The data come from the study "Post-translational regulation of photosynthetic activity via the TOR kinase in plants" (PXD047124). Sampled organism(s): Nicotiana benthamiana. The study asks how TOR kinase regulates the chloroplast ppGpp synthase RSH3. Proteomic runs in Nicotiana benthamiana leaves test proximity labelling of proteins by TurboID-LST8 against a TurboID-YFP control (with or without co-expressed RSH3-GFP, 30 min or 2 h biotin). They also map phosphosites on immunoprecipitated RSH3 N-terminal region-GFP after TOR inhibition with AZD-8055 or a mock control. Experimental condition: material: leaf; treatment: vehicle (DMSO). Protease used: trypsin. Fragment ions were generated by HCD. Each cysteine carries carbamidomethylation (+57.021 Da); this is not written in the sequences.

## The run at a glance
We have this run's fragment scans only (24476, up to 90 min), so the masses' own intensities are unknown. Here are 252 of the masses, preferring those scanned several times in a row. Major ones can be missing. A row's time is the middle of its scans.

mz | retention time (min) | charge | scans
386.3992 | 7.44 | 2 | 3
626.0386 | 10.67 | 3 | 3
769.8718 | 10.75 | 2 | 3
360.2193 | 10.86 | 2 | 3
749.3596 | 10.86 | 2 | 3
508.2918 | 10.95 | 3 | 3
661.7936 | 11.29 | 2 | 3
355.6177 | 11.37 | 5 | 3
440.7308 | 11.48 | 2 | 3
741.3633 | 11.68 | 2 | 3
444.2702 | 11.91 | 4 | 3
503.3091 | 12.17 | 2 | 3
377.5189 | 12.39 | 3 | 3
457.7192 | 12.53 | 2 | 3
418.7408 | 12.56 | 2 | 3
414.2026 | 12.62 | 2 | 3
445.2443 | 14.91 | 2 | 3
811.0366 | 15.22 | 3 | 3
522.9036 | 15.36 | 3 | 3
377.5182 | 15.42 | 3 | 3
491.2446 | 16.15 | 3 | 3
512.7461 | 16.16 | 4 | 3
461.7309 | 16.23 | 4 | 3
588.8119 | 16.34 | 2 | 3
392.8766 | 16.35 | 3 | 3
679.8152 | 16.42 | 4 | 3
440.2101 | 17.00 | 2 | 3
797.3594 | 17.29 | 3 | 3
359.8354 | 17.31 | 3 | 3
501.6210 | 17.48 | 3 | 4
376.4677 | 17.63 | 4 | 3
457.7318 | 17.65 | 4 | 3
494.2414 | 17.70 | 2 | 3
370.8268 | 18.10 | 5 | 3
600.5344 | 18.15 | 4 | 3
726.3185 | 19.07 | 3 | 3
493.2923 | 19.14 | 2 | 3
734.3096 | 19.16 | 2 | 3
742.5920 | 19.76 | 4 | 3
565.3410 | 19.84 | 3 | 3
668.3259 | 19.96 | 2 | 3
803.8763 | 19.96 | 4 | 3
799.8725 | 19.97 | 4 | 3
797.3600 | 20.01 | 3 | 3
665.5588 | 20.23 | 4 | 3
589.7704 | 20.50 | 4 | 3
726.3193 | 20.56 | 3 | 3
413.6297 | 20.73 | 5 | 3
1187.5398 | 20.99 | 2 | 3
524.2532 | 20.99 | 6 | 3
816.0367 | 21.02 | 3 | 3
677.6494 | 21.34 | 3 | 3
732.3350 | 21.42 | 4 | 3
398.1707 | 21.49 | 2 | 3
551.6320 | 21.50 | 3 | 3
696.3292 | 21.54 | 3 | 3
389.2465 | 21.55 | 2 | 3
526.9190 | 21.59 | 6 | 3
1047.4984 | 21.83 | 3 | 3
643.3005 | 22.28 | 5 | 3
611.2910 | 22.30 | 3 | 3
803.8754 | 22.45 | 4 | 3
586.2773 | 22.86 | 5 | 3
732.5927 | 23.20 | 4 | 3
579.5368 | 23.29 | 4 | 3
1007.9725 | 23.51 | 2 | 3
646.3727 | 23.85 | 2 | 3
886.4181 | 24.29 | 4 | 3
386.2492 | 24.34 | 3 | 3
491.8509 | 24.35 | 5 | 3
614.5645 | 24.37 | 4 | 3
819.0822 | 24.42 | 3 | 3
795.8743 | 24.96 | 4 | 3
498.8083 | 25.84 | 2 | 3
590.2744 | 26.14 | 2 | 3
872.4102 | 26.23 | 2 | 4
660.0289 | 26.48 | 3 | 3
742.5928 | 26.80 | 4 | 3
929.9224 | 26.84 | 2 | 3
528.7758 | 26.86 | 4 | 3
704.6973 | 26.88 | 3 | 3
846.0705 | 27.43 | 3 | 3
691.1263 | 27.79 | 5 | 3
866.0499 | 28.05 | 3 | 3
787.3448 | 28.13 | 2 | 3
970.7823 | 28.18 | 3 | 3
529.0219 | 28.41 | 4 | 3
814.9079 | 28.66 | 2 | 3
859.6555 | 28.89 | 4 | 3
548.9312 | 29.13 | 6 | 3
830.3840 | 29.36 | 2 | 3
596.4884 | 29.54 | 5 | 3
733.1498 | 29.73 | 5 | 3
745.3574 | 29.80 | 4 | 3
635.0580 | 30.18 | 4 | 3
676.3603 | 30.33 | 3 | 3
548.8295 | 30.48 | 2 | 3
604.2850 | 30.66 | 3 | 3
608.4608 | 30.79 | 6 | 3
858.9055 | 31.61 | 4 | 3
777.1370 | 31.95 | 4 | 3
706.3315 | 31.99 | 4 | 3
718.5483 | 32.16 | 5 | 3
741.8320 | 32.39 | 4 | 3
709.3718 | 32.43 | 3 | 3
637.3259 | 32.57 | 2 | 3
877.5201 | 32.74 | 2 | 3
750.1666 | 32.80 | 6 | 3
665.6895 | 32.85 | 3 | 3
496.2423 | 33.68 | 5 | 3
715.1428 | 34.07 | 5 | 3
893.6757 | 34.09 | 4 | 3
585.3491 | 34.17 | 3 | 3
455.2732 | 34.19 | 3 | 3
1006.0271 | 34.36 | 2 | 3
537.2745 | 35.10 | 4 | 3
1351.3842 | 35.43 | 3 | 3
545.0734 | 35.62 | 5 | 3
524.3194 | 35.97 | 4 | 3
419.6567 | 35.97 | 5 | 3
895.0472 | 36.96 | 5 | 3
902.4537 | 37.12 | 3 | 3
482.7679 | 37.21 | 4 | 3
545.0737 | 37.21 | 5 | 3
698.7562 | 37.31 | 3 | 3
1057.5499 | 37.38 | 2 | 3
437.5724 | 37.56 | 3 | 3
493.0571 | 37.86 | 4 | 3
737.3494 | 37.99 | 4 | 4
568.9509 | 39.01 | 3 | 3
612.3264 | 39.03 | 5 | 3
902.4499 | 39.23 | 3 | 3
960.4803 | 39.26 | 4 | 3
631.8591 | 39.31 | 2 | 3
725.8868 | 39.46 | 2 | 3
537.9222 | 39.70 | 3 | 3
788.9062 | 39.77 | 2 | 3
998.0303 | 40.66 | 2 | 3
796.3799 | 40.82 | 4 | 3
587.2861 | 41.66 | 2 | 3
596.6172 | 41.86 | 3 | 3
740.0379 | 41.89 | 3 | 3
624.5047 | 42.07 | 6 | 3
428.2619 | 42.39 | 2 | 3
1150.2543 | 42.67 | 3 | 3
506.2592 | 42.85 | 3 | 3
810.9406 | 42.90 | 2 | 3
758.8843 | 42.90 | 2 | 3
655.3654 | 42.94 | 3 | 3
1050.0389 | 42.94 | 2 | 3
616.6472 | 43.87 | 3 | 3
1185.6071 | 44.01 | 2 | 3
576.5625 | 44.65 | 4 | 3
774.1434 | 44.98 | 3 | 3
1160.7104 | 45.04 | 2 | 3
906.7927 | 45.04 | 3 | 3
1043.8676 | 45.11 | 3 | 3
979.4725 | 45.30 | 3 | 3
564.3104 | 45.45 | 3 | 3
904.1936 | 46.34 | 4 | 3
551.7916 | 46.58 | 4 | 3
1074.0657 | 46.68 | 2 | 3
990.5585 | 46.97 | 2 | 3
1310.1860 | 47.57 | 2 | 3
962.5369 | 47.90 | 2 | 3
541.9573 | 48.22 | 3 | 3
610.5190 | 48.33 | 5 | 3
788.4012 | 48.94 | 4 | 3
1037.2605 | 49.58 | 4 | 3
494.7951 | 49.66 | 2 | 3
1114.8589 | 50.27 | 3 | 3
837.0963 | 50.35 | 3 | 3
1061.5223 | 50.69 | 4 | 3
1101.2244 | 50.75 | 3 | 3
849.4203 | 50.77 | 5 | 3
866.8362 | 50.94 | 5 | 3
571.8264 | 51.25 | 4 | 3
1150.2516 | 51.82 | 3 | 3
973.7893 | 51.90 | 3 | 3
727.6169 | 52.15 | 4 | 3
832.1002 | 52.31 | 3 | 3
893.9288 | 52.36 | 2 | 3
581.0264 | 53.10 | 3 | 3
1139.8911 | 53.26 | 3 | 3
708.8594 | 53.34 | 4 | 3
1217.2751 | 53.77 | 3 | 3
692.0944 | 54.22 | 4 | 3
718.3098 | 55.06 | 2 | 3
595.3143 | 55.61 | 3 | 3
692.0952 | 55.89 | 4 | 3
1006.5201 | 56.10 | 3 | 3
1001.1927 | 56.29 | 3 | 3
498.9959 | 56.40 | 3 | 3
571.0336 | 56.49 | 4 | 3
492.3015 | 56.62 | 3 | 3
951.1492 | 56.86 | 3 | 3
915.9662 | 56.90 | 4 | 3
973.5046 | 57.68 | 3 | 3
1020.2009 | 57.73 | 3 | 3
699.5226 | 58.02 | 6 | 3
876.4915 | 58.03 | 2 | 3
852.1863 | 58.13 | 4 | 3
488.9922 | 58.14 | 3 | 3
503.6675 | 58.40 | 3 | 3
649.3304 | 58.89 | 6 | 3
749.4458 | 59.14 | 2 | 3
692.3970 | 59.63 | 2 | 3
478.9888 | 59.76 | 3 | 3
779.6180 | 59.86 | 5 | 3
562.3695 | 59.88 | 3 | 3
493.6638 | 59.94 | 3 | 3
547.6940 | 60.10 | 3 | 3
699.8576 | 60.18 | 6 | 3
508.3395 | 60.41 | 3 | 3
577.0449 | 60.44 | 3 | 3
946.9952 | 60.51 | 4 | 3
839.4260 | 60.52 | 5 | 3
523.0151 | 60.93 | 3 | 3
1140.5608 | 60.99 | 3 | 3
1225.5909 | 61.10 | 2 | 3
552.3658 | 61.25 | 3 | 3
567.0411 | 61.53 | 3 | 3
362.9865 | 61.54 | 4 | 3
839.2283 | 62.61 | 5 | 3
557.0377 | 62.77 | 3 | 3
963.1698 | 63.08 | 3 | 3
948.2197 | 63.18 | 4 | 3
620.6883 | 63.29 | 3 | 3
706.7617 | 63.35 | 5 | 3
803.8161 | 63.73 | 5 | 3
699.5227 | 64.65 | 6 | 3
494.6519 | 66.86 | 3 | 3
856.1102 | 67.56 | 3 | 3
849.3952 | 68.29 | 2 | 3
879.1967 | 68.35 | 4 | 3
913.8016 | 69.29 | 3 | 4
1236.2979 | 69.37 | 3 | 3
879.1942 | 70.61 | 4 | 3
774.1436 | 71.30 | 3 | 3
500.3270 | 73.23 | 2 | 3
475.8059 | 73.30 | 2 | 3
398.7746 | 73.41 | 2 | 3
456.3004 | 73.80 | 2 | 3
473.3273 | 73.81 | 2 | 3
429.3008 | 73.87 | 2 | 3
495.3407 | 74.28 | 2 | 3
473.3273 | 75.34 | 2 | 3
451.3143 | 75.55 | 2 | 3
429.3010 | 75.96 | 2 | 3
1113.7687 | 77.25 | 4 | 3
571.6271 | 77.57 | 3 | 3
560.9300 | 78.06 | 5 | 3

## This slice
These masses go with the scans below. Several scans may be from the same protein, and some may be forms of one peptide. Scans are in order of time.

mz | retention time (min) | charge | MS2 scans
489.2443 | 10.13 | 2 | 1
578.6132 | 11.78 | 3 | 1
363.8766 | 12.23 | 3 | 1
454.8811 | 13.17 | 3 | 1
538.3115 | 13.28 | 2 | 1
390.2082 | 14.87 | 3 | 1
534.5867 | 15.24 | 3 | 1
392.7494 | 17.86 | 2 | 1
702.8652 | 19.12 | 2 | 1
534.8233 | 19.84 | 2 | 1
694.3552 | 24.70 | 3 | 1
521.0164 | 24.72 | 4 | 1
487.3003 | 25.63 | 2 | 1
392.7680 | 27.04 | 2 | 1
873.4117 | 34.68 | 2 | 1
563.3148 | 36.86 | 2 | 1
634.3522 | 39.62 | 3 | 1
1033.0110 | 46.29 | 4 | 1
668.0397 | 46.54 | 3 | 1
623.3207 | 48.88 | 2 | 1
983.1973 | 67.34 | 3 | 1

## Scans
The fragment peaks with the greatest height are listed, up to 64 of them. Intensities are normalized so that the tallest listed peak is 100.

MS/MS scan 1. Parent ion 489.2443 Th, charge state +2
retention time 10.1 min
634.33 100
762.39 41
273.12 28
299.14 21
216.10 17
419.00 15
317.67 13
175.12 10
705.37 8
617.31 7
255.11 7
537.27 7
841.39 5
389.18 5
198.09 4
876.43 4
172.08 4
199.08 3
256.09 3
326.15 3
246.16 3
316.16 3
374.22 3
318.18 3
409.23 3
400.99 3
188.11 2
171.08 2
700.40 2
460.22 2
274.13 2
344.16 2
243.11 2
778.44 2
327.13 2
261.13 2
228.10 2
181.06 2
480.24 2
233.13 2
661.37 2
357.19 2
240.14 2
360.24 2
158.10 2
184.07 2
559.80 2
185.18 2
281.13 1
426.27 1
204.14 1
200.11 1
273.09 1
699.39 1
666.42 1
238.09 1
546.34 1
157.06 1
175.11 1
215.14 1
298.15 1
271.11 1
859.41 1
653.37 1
Peak labels: [(374.22, "y3 +QAR"), (634.33, "y5 +PY"), (317.67, "y5++"), (705.37, "y6 +A"), (762.39, "y7 +G"), (876.43, "y8 +N"), (273.12, "b3 +TNG"), (357.19, "y3-NH3"), (617.31, "y5-NH3"), (859.41, "y8-NH3"), (255.11, "b3-H2O"), (256.09, "b3-NH3"), (326.15, "b4-H2O"), (327.13, "b4-NH3"), (480.24, "precursor-H2O++"), (389.18, "int(PYQ)")]
First choice: TNGAPYQAR
Estimated probability: 99%
Protein: Protein decapping 5 isoform X1 (LOC104230931, A0A1U7WQD6, Nicotiana sylvestris)

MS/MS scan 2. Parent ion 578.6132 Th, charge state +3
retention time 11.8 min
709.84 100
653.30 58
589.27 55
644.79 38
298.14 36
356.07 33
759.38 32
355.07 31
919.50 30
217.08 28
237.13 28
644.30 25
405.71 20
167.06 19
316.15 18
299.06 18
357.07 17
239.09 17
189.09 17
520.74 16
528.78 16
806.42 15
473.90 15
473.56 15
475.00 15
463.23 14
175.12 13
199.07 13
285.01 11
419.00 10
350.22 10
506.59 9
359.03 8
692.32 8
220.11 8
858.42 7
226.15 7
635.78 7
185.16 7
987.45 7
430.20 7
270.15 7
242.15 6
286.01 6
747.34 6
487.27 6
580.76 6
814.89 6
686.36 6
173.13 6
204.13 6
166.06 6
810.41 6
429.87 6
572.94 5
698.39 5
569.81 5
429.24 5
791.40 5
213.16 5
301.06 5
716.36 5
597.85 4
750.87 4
Peak labels: [(175.12, "y1 +R"), (405.71, "y6++"), (463.23, "y7++ +D"), (520.74, "y8++ +D"), (589.27, "y9++ +H"), (653.30, "y10++ +Q"), (709.84, "y11++ +I"), (473.56, "y11+++"), (759.38, "y12++ +V"), (506.59, "y12+++"), (217.08, "b2 +DT"), (316.15, "b3 +V"), (429.24, "b4 +I"), (580.76, "y9-NH3++"), (644.30, "y10-H2O++"), (644.79, "y10-NH3++"), (750.87, "y12-NH3++"), (199.07, "b2-H2O"), (298.14, "b3-H2O"), (189.09, "a2"), (185.16, "int(VI-CO)"), (213.16, "int(VI)"), (242.15, "int(IQ)"), (473.90, "y11+++ M+1")]
First choice: DTVIQHDDTYRQSR
Estimated probability: 99%
Protein: Uncharacterized protein LOC104229847 isoform X1 (LOC104229847, A0A1U7WQK8, Nicotiana sylvestris)

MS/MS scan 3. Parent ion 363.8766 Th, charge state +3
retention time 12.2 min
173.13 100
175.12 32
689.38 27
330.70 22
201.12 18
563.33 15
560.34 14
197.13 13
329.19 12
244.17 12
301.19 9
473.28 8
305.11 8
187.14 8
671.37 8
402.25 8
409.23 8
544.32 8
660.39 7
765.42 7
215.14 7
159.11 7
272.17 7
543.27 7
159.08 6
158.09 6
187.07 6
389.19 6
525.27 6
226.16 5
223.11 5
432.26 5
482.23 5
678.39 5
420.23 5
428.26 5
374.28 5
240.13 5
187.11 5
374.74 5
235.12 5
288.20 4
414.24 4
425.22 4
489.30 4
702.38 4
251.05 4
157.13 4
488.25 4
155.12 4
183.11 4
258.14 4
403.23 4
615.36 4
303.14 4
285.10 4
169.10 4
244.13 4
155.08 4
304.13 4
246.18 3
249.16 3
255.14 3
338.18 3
Peak labels: [(246.18, "y2 +VK"), (374.28, "y3 +K"), (489.30, "y4 +D"), (560.34, "y5 +A"), (689.38, "y6 +E"), (201.12, "b2 +TV"), (671.37, "y6-H2O"), (183.11, "b2-H2O"), (173.13, "a2"), (414.24, "int(ADKV)")]
First choice: TVSLEADKVK
Estimated probability: 99%
Protein: dihydropyrimidine dehydrogenase (NADP(+)) (LOC104250053, A0A1U7YP75, Nicotiana sylvestris)

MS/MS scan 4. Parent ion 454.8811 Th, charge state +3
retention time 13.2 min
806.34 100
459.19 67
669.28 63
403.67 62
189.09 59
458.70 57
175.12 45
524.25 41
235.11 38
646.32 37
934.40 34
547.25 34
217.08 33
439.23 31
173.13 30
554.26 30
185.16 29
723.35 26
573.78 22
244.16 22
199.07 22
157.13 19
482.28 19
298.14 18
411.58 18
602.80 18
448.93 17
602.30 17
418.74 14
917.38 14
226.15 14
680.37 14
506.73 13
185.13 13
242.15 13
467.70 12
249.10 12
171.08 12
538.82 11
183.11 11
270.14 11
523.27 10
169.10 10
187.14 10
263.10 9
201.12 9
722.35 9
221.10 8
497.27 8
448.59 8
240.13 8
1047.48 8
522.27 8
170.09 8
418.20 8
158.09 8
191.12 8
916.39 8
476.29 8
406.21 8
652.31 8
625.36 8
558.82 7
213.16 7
Relative to scan 2, this peptide measures about 371.20 Da lighter. The peaks in common include scan 2's b2 and y1. Moved by the same mass, divided by the ion's charge: that scan's y9++ to 403.67 (y6++ here), y10++ to 467.70 (y7++ here), y11++ to 524.25 (y8++ here), y12++ to 573.78 (y9++ here).
Peak labels: [(175.12, "y1 +R"), (439.23, "y3 +TY"), (554.26, "y4 +D"), (669.28, "y5 +D"), (806.34, "y6 +H"), (403.67, "y6++"), (934.40, "y7 +Q"), (467.70, "y7++"), (1047.48, "y8 +I"), (524.25, "y8++"), (573.78, "y9++ +V"), (217.08, "b2 +DT"), (158.09, "y1-NH3"), (916.39, "y7-H2O"), (917.38, "y7-NH3"), (458.70, "y7-H2O++"), (459.19, "y7-NH3++"), (199.07, "b2-H2O"), (298.14, "b3-H2O"), (189.09, "a2"), (173.13, "int(TV-CO)"), (183.11, "int(TV-H2O)"), (185.16, "int(VI-CO)"), (201.12, "int(TV)"), (213.16, "int(VI)"), (242.15, "int(IQ)")]
First choice: DTVIQHDDTYR
Estimated probability: 99%
Protein: Uncharacterized protein LOC104229847 isoform X1 (LOC104229847, A0A1U7WQK8, Nicotiana sylvestris)

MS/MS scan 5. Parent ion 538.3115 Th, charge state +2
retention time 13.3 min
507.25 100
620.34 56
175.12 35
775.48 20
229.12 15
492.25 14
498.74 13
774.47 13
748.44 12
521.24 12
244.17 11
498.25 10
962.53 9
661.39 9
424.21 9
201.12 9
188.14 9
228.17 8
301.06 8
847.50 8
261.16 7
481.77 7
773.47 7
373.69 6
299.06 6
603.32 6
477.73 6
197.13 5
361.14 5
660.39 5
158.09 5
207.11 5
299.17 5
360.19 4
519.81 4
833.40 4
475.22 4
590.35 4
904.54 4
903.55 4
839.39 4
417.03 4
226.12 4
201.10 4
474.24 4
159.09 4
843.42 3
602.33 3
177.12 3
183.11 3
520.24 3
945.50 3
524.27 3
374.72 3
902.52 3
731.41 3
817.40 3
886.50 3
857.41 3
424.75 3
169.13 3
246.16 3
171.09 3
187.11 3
Peak labels: [(261.16, "y2 +NK"), (620.34, "y5 +PVY"), (748.44, "y6 +K"), (374.72, "y6++"), (847.50, "y7 +V"), (962.53, "y8 +D"), (481.77, "y8++"), (229.12, "b2 +ID"), (731.41, "y6-NH3"), (945.50, "y8-NH3"), (201.12, "a2"), (360.19, "int(PVY)"), (474.24, "int(PVYN)")]
First choice: IDVKPVYNK
Estimated probability: 99%
Protein: Protein decapping 5 isoform X1 (LOC104230931, A0A1U7WQD6, Nicotiana sylvestris)

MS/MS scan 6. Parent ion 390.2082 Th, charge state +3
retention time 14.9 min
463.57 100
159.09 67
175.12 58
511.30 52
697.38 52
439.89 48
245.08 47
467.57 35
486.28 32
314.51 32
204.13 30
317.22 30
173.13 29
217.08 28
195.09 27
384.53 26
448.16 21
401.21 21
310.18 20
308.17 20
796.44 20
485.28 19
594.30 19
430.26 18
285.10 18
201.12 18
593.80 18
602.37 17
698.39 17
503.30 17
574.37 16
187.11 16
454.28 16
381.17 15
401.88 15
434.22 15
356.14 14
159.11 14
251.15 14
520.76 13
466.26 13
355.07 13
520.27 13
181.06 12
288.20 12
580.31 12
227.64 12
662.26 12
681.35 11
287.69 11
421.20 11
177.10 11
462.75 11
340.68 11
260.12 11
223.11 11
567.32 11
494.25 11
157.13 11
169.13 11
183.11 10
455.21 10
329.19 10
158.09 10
Peak labels: [(204.13, "y2 +GK"), (317.22, "y3 +L"), (159.11, "y3++"), (454.28, "y4 +H"), (227.64, "y4++"), (511.30, "y5 +G"), (697.38, "y6 +W"), (796.44, "y7 +V"), (520.76, "y9++ +DE"), (187.11, "y2-NH3"), (340.68, "y6-NH3++"), (356.14, "b3-NH3"), (455.21, "b4-NH3"), (384.53, "precursor-NH3+++"), (308.17, "int(GHL)"), (381.17, "int(WGH)"), (494.25, "int(WGHL)"), (159.09, "imm(W)")]
First choice: KDEVWGHLGK
Estimated probability: 99%
Protein: Protein decapping 5 isoform X1 (LOC104230931, A0A1U7WQD6, Nicotiana sylvestris)

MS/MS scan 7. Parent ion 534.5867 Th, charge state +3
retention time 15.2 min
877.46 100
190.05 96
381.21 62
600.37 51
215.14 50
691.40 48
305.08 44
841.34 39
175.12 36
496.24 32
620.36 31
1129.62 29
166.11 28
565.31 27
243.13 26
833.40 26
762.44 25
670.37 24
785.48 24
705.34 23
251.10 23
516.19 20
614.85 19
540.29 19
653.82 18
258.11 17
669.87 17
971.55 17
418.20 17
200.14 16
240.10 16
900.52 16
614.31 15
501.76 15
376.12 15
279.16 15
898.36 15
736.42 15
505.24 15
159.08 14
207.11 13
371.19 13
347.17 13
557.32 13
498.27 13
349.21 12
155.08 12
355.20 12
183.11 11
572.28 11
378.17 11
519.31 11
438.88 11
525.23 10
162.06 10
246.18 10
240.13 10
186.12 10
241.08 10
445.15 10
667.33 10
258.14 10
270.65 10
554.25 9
Peak labels: [(175.12, "y1 +R"), (166.11, "y2++ +R"), (557.32, "y4 +PE"), (279.16, "y4++"), (381.21, "y6++ +GF"), (496.24, "y11+++"), (841.34, "b6"), (898.36, "b7 +G"), (540.29, "y4-NH3"), (270.65, "y4-NH3++"), (572.28, "y9-NH3++"), (653.82, "y10-NH3++"), (251.10, "a2")]
First choice: DYYRQDGFPERR
Estimated probability: 90%
Protein: Uncharacterized protein LOC104229847 isoform X1 (LOC104229847, A0A1U7WQK8, Nicotiana sylvestris)
Likely interfering peptide: IEQVGTADGKPSGLVK/3 at m/z 533.63, with b2 243.13, y2 246.18, b3 371.19, y6 600.37, y8 785.48, y9 900.52, y10 971.55, y12 1129.62

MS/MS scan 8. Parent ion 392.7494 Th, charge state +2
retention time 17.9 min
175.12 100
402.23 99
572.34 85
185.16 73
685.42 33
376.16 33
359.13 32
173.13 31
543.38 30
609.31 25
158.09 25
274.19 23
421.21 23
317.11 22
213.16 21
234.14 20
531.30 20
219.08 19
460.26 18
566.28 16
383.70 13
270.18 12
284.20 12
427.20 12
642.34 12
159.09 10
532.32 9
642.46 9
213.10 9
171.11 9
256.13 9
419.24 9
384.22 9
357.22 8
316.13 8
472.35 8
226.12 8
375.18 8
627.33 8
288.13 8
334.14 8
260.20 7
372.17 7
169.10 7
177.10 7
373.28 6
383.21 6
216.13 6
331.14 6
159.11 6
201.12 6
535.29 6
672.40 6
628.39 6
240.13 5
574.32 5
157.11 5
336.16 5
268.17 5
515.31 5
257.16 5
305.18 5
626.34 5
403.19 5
Peak labels: [(234.14, "y2 +SK"), (305.18, "y3 +A"), (402.23, "y4 +P"), (515.31, "y5 +L"), (572.34, "y6 +G"), (685.42, "y7 +L"), (213.16, "b2 +VL"), (270.18, "b3 +G"), (216.13, "y2-H2O"), (384.22, "y4-H2O"), (185.16, "a2"), (256.13, "int(PAS)"), (268.17, "int(GLP)"), (284.20, "int(LGL)")]
First choice: VLGLPASK
Estimated probability: 99%
Protein: Uncharacterized protein LOC104229847 isoform X1 (LOC104229847, A0A1U7WQK8, Nicotiana sylvestris)

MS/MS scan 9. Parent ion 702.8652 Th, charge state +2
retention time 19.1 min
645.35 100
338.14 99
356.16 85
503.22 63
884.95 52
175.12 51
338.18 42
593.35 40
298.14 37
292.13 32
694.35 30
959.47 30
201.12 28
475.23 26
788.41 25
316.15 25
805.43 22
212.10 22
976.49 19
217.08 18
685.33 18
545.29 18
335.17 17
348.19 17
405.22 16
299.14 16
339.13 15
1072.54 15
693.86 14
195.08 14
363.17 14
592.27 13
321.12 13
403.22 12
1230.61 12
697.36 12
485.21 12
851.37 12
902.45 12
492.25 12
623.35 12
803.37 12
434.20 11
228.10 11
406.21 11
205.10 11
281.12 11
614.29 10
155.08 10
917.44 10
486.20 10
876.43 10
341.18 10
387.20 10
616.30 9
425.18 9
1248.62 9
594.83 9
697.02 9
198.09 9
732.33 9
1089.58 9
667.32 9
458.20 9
Peak labels: [(175.12, "y1 +R"), (593.35, "y4 +VYR"), (805.43, "y6 +PD"), (403.22, "y6++"), (976.49, "y8 +GN"), (1089.58, "y9 +L"), (545.29, "y9++"), (594.83, "y10++ +V"), (645.35, "y11++ +T"), (217.08, "b2 +DT"), (316.15, "b3 +V"), (697.36, "b7"), (1230.61, "b11"), (788.41, "y6-NH3"), (902.45, "y7-NH3"), (959.47, "y8-NH3"), (1072.54, "y9-NH3"), (298.14, "b3-H2O"), (693.86, "precursor-H2O++"), (694.35, "precursor-NH3++")]
First choice: DTVLGNPDVYRR
Estimated probability: 99%
Protein: Uncharacterized protein LOC104229847 isoform X1 (LOC104229847, A0A1U7WQK8, Nicotiana sylvestris)

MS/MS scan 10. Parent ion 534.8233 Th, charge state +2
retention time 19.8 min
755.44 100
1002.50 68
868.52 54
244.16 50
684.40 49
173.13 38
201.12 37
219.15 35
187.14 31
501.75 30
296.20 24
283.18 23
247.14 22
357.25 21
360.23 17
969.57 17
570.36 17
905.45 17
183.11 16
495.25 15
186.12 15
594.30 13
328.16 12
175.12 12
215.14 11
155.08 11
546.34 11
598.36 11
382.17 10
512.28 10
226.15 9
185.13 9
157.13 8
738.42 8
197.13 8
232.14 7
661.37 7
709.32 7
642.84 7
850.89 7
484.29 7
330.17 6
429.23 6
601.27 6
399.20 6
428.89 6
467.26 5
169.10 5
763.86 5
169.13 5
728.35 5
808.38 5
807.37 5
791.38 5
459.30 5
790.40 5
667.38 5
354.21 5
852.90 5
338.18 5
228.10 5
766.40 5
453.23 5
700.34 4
Peak labels: [(244.16, "y2 +PK"), (357.25, "y3 +L"), (570.36, "y6 +GGV"), (684.40, "y7 +N"), (755.44, "y8 +A"), (868.52, "y9 +I"), (969.57, "y10 +T"), (201.12, "b2 +VT"), (226.15, "y2-H2O"), (667.38, "y7-NH3"), (738.42, "y8-NH3"), (183.11, "b2-H2O"), (296.20, "b3-H2O"), (173.13, "a2"), (157.13, "int(IA-CO)"), (185.13, "int(IA)"), (187.14, "int(TI-CO)"), (197.13, "int(TI-H2O)"), (215.14, "int(TI)"), (328.16, "int(NGGV)")]
First choice: VTIANGGVLPK
Estimated probability: 99%
Protein: Histone H2A (LOC104229669, A0A1U7WPZ6, Nicotiana sylvestris)

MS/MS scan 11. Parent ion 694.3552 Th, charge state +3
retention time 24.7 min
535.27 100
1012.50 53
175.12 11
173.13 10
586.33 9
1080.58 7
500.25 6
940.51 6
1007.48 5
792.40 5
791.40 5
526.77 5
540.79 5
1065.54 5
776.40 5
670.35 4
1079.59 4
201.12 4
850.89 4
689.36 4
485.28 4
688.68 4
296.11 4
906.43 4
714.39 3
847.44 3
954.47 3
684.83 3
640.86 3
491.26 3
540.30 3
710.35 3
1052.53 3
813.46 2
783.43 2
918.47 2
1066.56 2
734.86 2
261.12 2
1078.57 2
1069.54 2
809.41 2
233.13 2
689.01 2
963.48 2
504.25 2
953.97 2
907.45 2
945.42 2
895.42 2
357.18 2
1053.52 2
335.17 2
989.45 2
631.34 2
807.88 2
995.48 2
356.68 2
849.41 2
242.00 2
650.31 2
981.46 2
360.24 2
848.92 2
Peak labels: [(175.12, "y1 +R"), (710.35, "y5"), (1069.54, "y8 +PYV"), (535.27, "y8++"), (734.86, "y12++"), (791.40, "y13++ +I"), (848.92, "y14++ +D"), (906.43, "y15++ +D"), (500.25, "b4"), (670.35, "b6 +IG"), (783.43, "b7 +I"), (1012.50, "b9 +ND"), (953.97, "b16++"), (792.40, "y6-NH3"), (954.47, "y7-H2O"), (995.48, "b9-NH3"), (233.13, "int(PY-CO)"), (261.12, "int(PY)")]
First choice: LRDDIGINDPYVSYRER
Estimated probability: 99%
Protein: Uncharacterized protein LOC104229847 isoform X1 (LOC104229847, A0A1U7WQK8, Nicotiana sylvestris)

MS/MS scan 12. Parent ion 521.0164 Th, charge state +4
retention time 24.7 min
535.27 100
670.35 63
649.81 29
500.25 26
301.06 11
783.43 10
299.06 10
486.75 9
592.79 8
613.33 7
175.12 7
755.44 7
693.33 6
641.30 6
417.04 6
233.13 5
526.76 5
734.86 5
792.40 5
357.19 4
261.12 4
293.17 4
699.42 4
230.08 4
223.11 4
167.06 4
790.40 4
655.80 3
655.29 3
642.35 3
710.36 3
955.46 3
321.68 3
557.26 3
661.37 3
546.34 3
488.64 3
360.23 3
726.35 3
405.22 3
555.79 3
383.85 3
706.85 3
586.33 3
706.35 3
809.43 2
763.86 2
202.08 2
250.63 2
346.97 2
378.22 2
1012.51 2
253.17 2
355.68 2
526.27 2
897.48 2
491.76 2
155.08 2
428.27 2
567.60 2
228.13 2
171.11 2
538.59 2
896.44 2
Same neutral mass as scan 11, in a different charge state and at about the same time. Shared peaks include scan 11's b4, b6, b7, b9, y1, y5, y8++ and y12++.
Peak labels: [(175.12, "y1 +R"), (710.36, "y5"), (355.68, "y5++"), (809.43, "y6 +V"), (405.22, "y6++"), (486.75, "y7++ +Y"), (535.27, "y8++ +P"), (357.19, "y8+++"), (592.79, "y9++ +D"), (649.81, "y10++ +N"), (706.35, "y11++ +I"), (734.86, "y12++ +G"), (500.25, "b4"), (250.63, "b4++"), (613.33, "b5 +I"), (670.35, "b6 +G"), (783.43, "b7 +I"), (897.48, "b8 +N"), (1012.51, "b9 +D"), (693.33, "y5-NH3"), (792.40, "y6-NH3"), (955.46, "y7-NH3"), (526.27, "y8-H2O++"), (526.76, "y8-NH3++"), (641.30, "y10-NH3++"), (726.35, "y12-NH3++"), (253.17, "b2-NH3"), (642.35, "a6"), (755.44, "a7"), (171.11, "int(IG)"), (202.08, "int(ND-CO)"), (228.13, "int(IN)"), (230.08, "int(ND)"), (233.13, "int(PY-CO)"), (261.12, "int(PY)"), (706.85, "y11++ M+1")]
First choice: LRDDIGINDPYVSYRER
Estimated probability: 99%
Protein: Uncharacterized protein LOC104229847 isoform X1 (LOC104229847, A0A1U7WQK8, Nicotiana sylvestris)

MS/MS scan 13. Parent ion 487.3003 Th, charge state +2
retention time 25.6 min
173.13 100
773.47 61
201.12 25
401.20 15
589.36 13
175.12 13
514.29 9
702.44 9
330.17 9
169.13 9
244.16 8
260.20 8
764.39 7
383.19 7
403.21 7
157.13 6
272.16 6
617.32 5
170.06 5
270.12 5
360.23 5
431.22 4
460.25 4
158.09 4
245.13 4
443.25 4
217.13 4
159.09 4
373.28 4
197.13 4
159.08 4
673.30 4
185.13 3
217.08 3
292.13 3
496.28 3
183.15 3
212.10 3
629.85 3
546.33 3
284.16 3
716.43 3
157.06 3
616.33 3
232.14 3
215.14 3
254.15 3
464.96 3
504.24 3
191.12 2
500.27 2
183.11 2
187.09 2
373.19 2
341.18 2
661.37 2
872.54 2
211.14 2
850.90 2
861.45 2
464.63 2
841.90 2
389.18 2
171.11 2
Peak labels: [(260.20, "y2 +IK"), (373.28, "y3 +I"), (589.36, "y5 +SE"), (702.44, "y6 +I"), (773.47, "y7 +A"), (872.54, "y8 +V"), (201.12, "b2 +TV"), (272.16, "b3 +A"), (183.11, "b2-H2O"), (254.15, "b3-H2O"), (173.13, "a2"), (244.16, "a3"), (157.13, "int(AI-CO)"), (171.11, "int(VA)"), (185.13, "int(AI)"), (217.08, "int(SE)"), (330.17, "int(ISE)"), (401.20, "int(AISE)")]
First choice: TVAISEIIK
Estimated probability: 99%
Protein: Ribonuclease P protein subunit p25-like protein (LOC104232950, A0A1U7WX88, Nicotiana sylvestris)

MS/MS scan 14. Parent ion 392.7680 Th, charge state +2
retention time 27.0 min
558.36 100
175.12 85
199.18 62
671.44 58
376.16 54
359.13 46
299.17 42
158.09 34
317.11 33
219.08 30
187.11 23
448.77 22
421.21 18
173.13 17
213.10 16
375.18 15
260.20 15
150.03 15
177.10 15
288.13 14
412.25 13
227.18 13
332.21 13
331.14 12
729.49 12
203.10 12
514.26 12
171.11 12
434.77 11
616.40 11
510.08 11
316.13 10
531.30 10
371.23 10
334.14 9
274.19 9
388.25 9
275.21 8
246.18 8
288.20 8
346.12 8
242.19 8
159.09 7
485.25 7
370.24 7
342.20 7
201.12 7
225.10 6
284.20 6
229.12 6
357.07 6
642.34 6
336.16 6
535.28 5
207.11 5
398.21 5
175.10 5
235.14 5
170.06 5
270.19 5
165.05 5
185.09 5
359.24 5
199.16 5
Peak labels: [(260.20, "y2 +IK"), (388.25, "y3 +Q"), (558.36, "y5 +GL"), (671.44, "y6 +I"), (227.18, "b2 +LI"), (284.20, "b3 +G"), (242.19, "y2-H2O"), (370.24, "y3-H2O"), (371.23, "y3-NH3"), (199.18, "a2"), (299.17, "int(GLQ)"), (412.25, "int(IGLQ)")]
First choice: LIGLQIK
Estimated probability: 35%
Not ruled out: ILGLQLK - 35%
Leucine and isoleucine cannot be told apart here.
Protein: ABC-type xenobiotic transporter (LOC104214055, A0A1U7VAE9, Nicotiana sylvestris), if the peptide is right

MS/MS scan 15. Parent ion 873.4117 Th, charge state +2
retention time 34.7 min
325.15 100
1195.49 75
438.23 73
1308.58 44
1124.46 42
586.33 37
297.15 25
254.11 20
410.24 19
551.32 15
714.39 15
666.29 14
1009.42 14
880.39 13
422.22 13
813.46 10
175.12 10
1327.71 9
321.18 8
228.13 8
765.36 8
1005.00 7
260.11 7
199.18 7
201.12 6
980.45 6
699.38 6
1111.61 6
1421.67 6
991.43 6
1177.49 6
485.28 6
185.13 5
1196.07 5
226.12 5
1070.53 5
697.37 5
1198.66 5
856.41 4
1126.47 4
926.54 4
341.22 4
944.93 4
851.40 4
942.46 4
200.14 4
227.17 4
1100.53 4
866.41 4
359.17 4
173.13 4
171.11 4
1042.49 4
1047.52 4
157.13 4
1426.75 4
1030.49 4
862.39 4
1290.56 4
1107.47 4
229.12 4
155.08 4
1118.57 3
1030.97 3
Peak labels: [(321.18, "y3 +SSK"), (422.22, "y4 +T"), (666.29, "y6 +DE"), (765.36, "y7 +V"), (880.39, "y8 +D"), (1009.42, "y9 +E"), (1124.46, "y10 +D"), (1195.49, "y11 +A"), (1308.58, "y12 +L"), (1421.67, "y13 +L"), (254.11, "b3 +[-17.0265]-QAA"), (325.15, "b4 +A"), (438.23, "b5 +L"), (551.32, "b6 +L"), (1177.49, "y11-H2O"), (1290.56, "y12-H2O"), (155.08, "a2"), (226.12, "a3"), (297.15, "a4"), (410.24, "a5"), (157.13, "int(AL-CO)"), (185.13, "int(AL)"), (199.18, "int(LL-CO)"), (227.17, "int(LL)")]
First choice: [-17.0265]-QAAALLADEDVDETSSK
Estimated probability: 99%
Protein: dynamin GTPase (LOC104223654, A0A1U7W067, Nicotiana sylvestris)

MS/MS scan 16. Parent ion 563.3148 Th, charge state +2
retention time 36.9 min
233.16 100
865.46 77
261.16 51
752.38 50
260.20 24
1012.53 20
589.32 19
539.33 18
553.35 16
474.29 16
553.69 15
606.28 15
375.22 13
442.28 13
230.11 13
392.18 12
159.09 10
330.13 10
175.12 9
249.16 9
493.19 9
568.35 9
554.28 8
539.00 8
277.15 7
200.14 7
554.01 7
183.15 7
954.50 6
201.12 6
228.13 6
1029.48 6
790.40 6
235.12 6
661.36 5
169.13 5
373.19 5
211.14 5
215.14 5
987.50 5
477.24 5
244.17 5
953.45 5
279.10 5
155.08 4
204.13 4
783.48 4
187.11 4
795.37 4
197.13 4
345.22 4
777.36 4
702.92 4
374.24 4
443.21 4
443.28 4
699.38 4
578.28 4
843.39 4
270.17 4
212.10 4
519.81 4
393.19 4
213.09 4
Peak labels: [(260.20, "y2 +LK"), (375.22, "y3 +D"), (474.29, "y4 +V"), (589.32, "y5 +D"), (752.38, "y6 +Y"), (865.46, "y7 +L"), (1012.53, "y8 +F"), (261.16, "b2 +LF"), (374.24, "b3 +L"), (233.16, "a2"), (249.16, "int(LY-CO)"), (277.15, "int(LY)"), (279.10, "int(YD)"), (330.13, "int(DVD)"), (392.18, "int(LYD)"), (443.21, "int(DVDL)"), (493.19, "int(YDVD)")]
First choice: LFLYDVDLK
Estimated probability: 99%
Protein: Uncharacterized protein LOC104229847 isoform X1 (LOC104229847, A0A1U7WQK8, Nicotiana sylvestris)

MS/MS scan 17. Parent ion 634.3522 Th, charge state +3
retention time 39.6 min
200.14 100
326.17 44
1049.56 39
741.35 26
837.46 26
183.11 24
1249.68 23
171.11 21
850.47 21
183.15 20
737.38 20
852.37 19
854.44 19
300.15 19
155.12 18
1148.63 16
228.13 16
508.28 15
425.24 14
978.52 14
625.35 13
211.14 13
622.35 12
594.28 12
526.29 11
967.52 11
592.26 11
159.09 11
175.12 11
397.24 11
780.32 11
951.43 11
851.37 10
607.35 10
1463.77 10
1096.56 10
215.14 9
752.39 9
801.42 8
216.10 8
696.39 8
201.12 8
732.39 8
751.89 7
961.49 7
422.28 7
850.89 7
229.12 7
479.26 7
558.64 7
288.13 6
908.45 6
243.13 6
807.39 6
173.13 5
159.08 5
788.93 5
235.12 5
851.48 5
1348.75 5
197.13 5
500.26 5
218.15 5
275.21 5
Peak labels: [(275.21, "y2 +KK"), (422.28, "y3 +F"), (622.35, "y5 +AE"), (737.38, "y6 +D"), (850.47, "y7 +L"), (978.52, "y8 +Q"), (1049.56, "y9 +A"), (1148.63, "y10 +V"), (1249.68, "y11 +T"), (1348.75, "y12 +V"), (1463.77, "y13 +D"), (732.39, "y13++"), (788.93, "y14++ +L"), (526.29, "y14+++"), (837.46, "y15++ +P"), (558.64, "y15+++"), (228.13, "b2 +NL"), (961.49, "y8-NH3"), (200.14, "a2"), (300.15, "int(LDA)"), (326.17, "int(PLD)"), (425.24, "int(PLDV)"), (625.35, "int(PLDVTV)")]
First choice: NLPLDVTVAQLDAEFKK
Estimated probability: 99%
Protein: Ras GTPase-activating protein-binding protein 2 (LOC104216214, A0A1U7VHZ2, Nicotiana sylvestris)

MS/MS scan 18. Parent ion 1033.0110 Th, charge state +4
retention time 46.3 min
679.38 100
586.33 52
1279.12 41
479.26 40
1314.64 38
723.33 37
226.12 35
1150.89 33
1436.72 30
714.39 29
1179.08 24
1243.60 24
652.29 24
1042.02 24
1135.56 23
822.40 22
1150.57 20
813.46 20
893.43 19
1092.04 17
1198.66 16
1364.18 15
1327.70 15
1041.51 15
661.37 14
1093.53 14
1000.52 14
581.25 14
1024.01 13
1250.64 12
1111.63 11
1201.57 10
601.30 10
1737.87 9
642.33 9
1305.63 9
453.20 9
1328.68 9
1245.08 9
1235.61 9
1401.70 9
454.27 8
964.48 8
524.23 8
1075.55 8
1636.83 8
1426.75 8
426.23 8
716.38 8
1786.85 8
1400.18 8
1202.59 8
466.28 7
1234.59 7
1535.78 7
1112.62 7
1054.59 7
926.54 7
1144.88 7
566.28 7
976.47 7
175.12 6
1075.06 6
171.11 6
Peak labels: none made
First choice: unidentified

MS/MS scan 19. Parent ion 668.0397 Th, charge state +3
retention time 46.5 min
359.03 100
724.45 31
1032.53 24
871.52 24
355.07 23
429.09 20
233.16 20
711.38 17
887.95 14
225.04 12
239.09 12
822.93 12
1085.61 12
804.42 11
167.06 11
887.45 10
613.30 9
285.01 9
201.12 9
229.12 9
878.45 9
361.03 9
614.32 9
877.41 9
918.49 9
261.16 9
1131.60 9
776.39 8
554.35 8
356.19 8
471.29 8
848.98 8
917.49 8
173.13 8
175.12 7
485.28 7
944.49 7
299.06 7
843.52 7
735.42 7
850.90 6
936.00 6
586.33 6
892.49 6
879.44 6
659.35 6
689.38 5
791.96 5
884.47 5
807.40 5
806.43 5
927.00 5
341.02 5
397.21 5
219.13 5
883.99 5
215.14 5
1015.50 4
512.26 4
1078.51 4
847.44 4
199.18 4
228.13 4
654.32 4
Peak labels: [(219.13, "y2 +SL"), (689.38, "y6"), (804.42, "y7 +D"), (917.49, "y8 +L"), (1032.53, "y9 +D"), (1131.60, "y10 +V"), (554.35, "b5"), (724.45, "b7 +LG"), (871.52, "b8 +F"), (1085.61, "b10 +VD"), (735.42, "b13++ +LDR"), (791.96, "b14++ +I"), (848.98, "b15++ +N"), (892.49, "b16++ +S"), (936.00, "b17++ +S"), (201.12, "y2-H2O"), (1015.50, "y9-NH3"), (659.35, "y12-H2O++"), (883.99, "b16-NH3++"), (927.00, "b17-H2O++"), (843.52, "a8"), (918.49, "y8 M+1")]
First choice: NRAVLLGFVDLDRINSSL
Estimated probability: 99%
Protein: Enoyl-CoA hydratase 2, peroxisomal-like isoform X1 (LOC104225437, A0A1U7W684, Nicotiana sylvestris)

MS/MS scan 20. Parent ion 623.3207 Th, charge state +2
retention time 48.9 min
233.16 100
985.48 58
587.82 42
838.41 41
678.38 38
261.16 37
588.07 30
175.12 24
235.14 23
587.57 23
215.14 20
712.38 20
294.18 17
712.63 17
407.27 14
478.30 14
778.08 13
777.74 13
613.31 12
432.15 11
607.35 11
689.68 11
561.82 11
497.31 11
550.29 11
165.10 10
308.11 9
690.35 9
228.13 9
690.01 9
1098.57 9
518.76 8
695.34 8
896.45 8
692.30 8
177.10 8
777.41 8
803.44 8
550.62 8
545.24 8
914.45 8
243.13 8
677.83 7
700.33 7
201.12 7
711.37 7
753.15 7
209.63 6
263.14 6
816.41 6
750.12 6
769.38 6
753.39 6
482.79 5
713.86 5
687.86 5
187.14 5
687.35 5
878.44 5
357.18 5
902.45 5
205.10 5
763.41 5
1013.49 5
Peak labels: none made
First choice: no peptide assigned

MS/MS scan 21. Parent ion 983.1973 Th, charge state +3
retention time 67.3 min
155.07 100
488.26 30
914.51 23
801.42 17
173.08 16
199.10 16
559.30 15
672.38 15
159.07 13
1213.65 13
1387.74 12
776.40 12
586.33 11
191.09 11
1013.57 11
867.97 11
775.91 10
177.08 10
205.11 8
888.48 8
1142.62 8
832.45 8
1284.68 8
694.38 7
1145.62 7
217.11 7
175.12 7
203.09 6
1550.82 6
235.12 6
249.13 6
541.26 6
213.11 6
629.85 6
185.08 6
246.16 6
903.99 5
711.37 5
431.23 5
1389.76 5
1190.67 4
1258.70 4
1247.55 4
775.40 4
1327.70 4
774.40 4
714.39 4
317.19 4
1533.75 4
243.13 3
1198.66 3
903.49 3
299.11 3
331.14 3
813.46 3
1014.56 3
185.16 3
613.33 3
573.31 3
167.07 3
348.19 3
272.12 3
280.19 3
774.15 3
Peak labels: [(175.12, "y1 +R"), (246.16, "y2 +A"), (317.19, "y3 +A"), (488.26, "y5 +GN"), (559.30, "y6 +A"), (672.38, "y7 +L"), (801.42, "y8 +E"), (914.51, "y9 +L"), (1013.57, "y10 +V"), (1142.62, "y11 +E"), (1213.65, "y12 +A"), (1284.68, "y13 +A"), (775.40, "b8"), (888.48, "b9 +L"), (1145.62, "b12 +SAV"), (1258.70, "b13 +L"), (1387.74, "b14 +E"), (1550.82, "b15 +Y"), (272.12, "int(AAE)"), (348.19, "int(YLA)")]
First choice: LGSGSPIYLSAVLEYLAAEVLELAGNAAR
Estimated probability: 99%
Protein: Histone H2A (LOC104229669, A0A1U7WPZ6, Nicotiana sylvestris)

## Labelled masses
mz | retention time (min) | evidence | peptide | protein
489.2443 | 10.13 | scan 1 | TNGAPYQAR | Protein decapping 5 isoform X1 (A0A1U7WQD6)
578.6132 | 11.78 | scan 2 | DTVIQHDDTYRQSR | Uncharacterized protein LOC104229847 isoform X1 (A0A1U7WQK8)
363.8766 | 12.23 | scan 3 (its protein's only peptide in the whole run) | TVSLEADKVK | dihydropyrimidine dehydrogenase (NADP(+)) (A0A1U7YP75) (rests on one peptide)
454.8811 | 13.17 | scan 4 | DTVIQHDDTYR | Uncharacterized protein LOC104229847 isoform X1 (A0A1U7WQK8)
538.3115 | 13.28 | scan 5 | IDVKPVYNK | Protein decapping 5 isoform X1 (A0A1U7WQD6)
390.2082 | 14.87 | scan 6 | KDEVWGHLGK | Protein decapping 5 isoform X1 (A0A1U7WQD6)
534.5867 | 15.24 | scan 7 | DYYRQDGFPERR | Uncharacterized protein LOC104229847 isoform X1 (A0A1U7WQK8)
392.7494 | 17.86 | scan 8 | VLGLPASK | Uncharacterized protein LOC104229847 isoform X1 (A0A1U7WQK8)
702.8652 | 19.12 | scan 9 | DTVLGNPDVYRR | Uncharacterized protein LOC104229847 isoform X1 (A0A1U7WQK8)
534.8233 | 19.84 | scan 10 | VTIANGGVLPK | Histone H2A (A0A1U7WPZ6)
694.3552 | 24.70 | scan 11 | LRDDIGINDPYVSYRER | Uncharacterized protein LOC104229847 isoform X1 (A0A1U7WQK8)
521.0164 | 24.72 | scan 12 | LRDDIGINDPYVSYRER | Uncharacterized protein LOC104229847 isoform X1 (A0A1U7WQK8)
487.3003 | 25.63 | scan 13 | TVAISEIIK | Ribonuclease P protein subunit p25-like protein (A0A1U7WX88)
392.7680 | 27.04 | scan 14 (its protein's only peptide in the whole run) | LIGLQIK (only a guess) | ABC-type xenobiotic transporter (A0A1U7VAE9), if the peptide is right (rests on one peptide)
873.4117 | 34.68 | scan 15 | [-17.0265]-QAAALLADEDVDETSSK | dynamin GTPase (A0A1U7W067)
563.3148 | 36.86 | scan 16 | LFLYDVDLK | Uncharacterized protein LOC104229847 isoform X1 (A0A1U7WQK8)
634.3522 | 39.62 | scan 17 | NLPLDVTVAQLDAEFKK | Ras GTPase-activating protein-binding protein 2 (A0A1U7VHZ2)
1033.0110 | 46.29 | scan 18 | unknown | -
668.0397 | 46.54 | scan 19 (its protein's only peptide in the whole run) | NRAVLLGFVDLDRINSSL | Enoyl-CoA hydratase 2, peroxisomal-like isoform X1 (A0A1U7W684) (rests on one peptide)
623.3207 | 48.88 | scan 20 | unknown | -
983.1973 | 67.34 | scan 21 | LGSGSPIYLSAVLEYLAAEVLELAGNAAR | Histone H2A (A0A1U7WPZ6)

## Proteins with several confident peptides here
- Scans 1, 5 and 6: 3 peptides of Protein decapping 5 isoform X1 (LOC104230931, A0A1U7WQD6, Nicotiana sylvestris). These scans cover residues 425-433, 469-478 and 504-512 of its 612 residues.
- Scans 2, 4, 7, 8, 9, 11, 12 and 16: 7 peptides of Uncharacterized protein LOC104229847 isoform X1 (LOC104229847, A0A1U7WQK8, Nicotiana sylvestris). These scans cover residues 304-311, 324-332, 525-538, 549-560, 587-598 and 610-626 of its 684 residues.
- Scans 10 and 21: 2 peptides of Histone H2A (LOC104229669, A0A1U7WPZ6, Nicotiana sylvestris). These scans cover residues 51-79 and 108-118 of its 142 residues.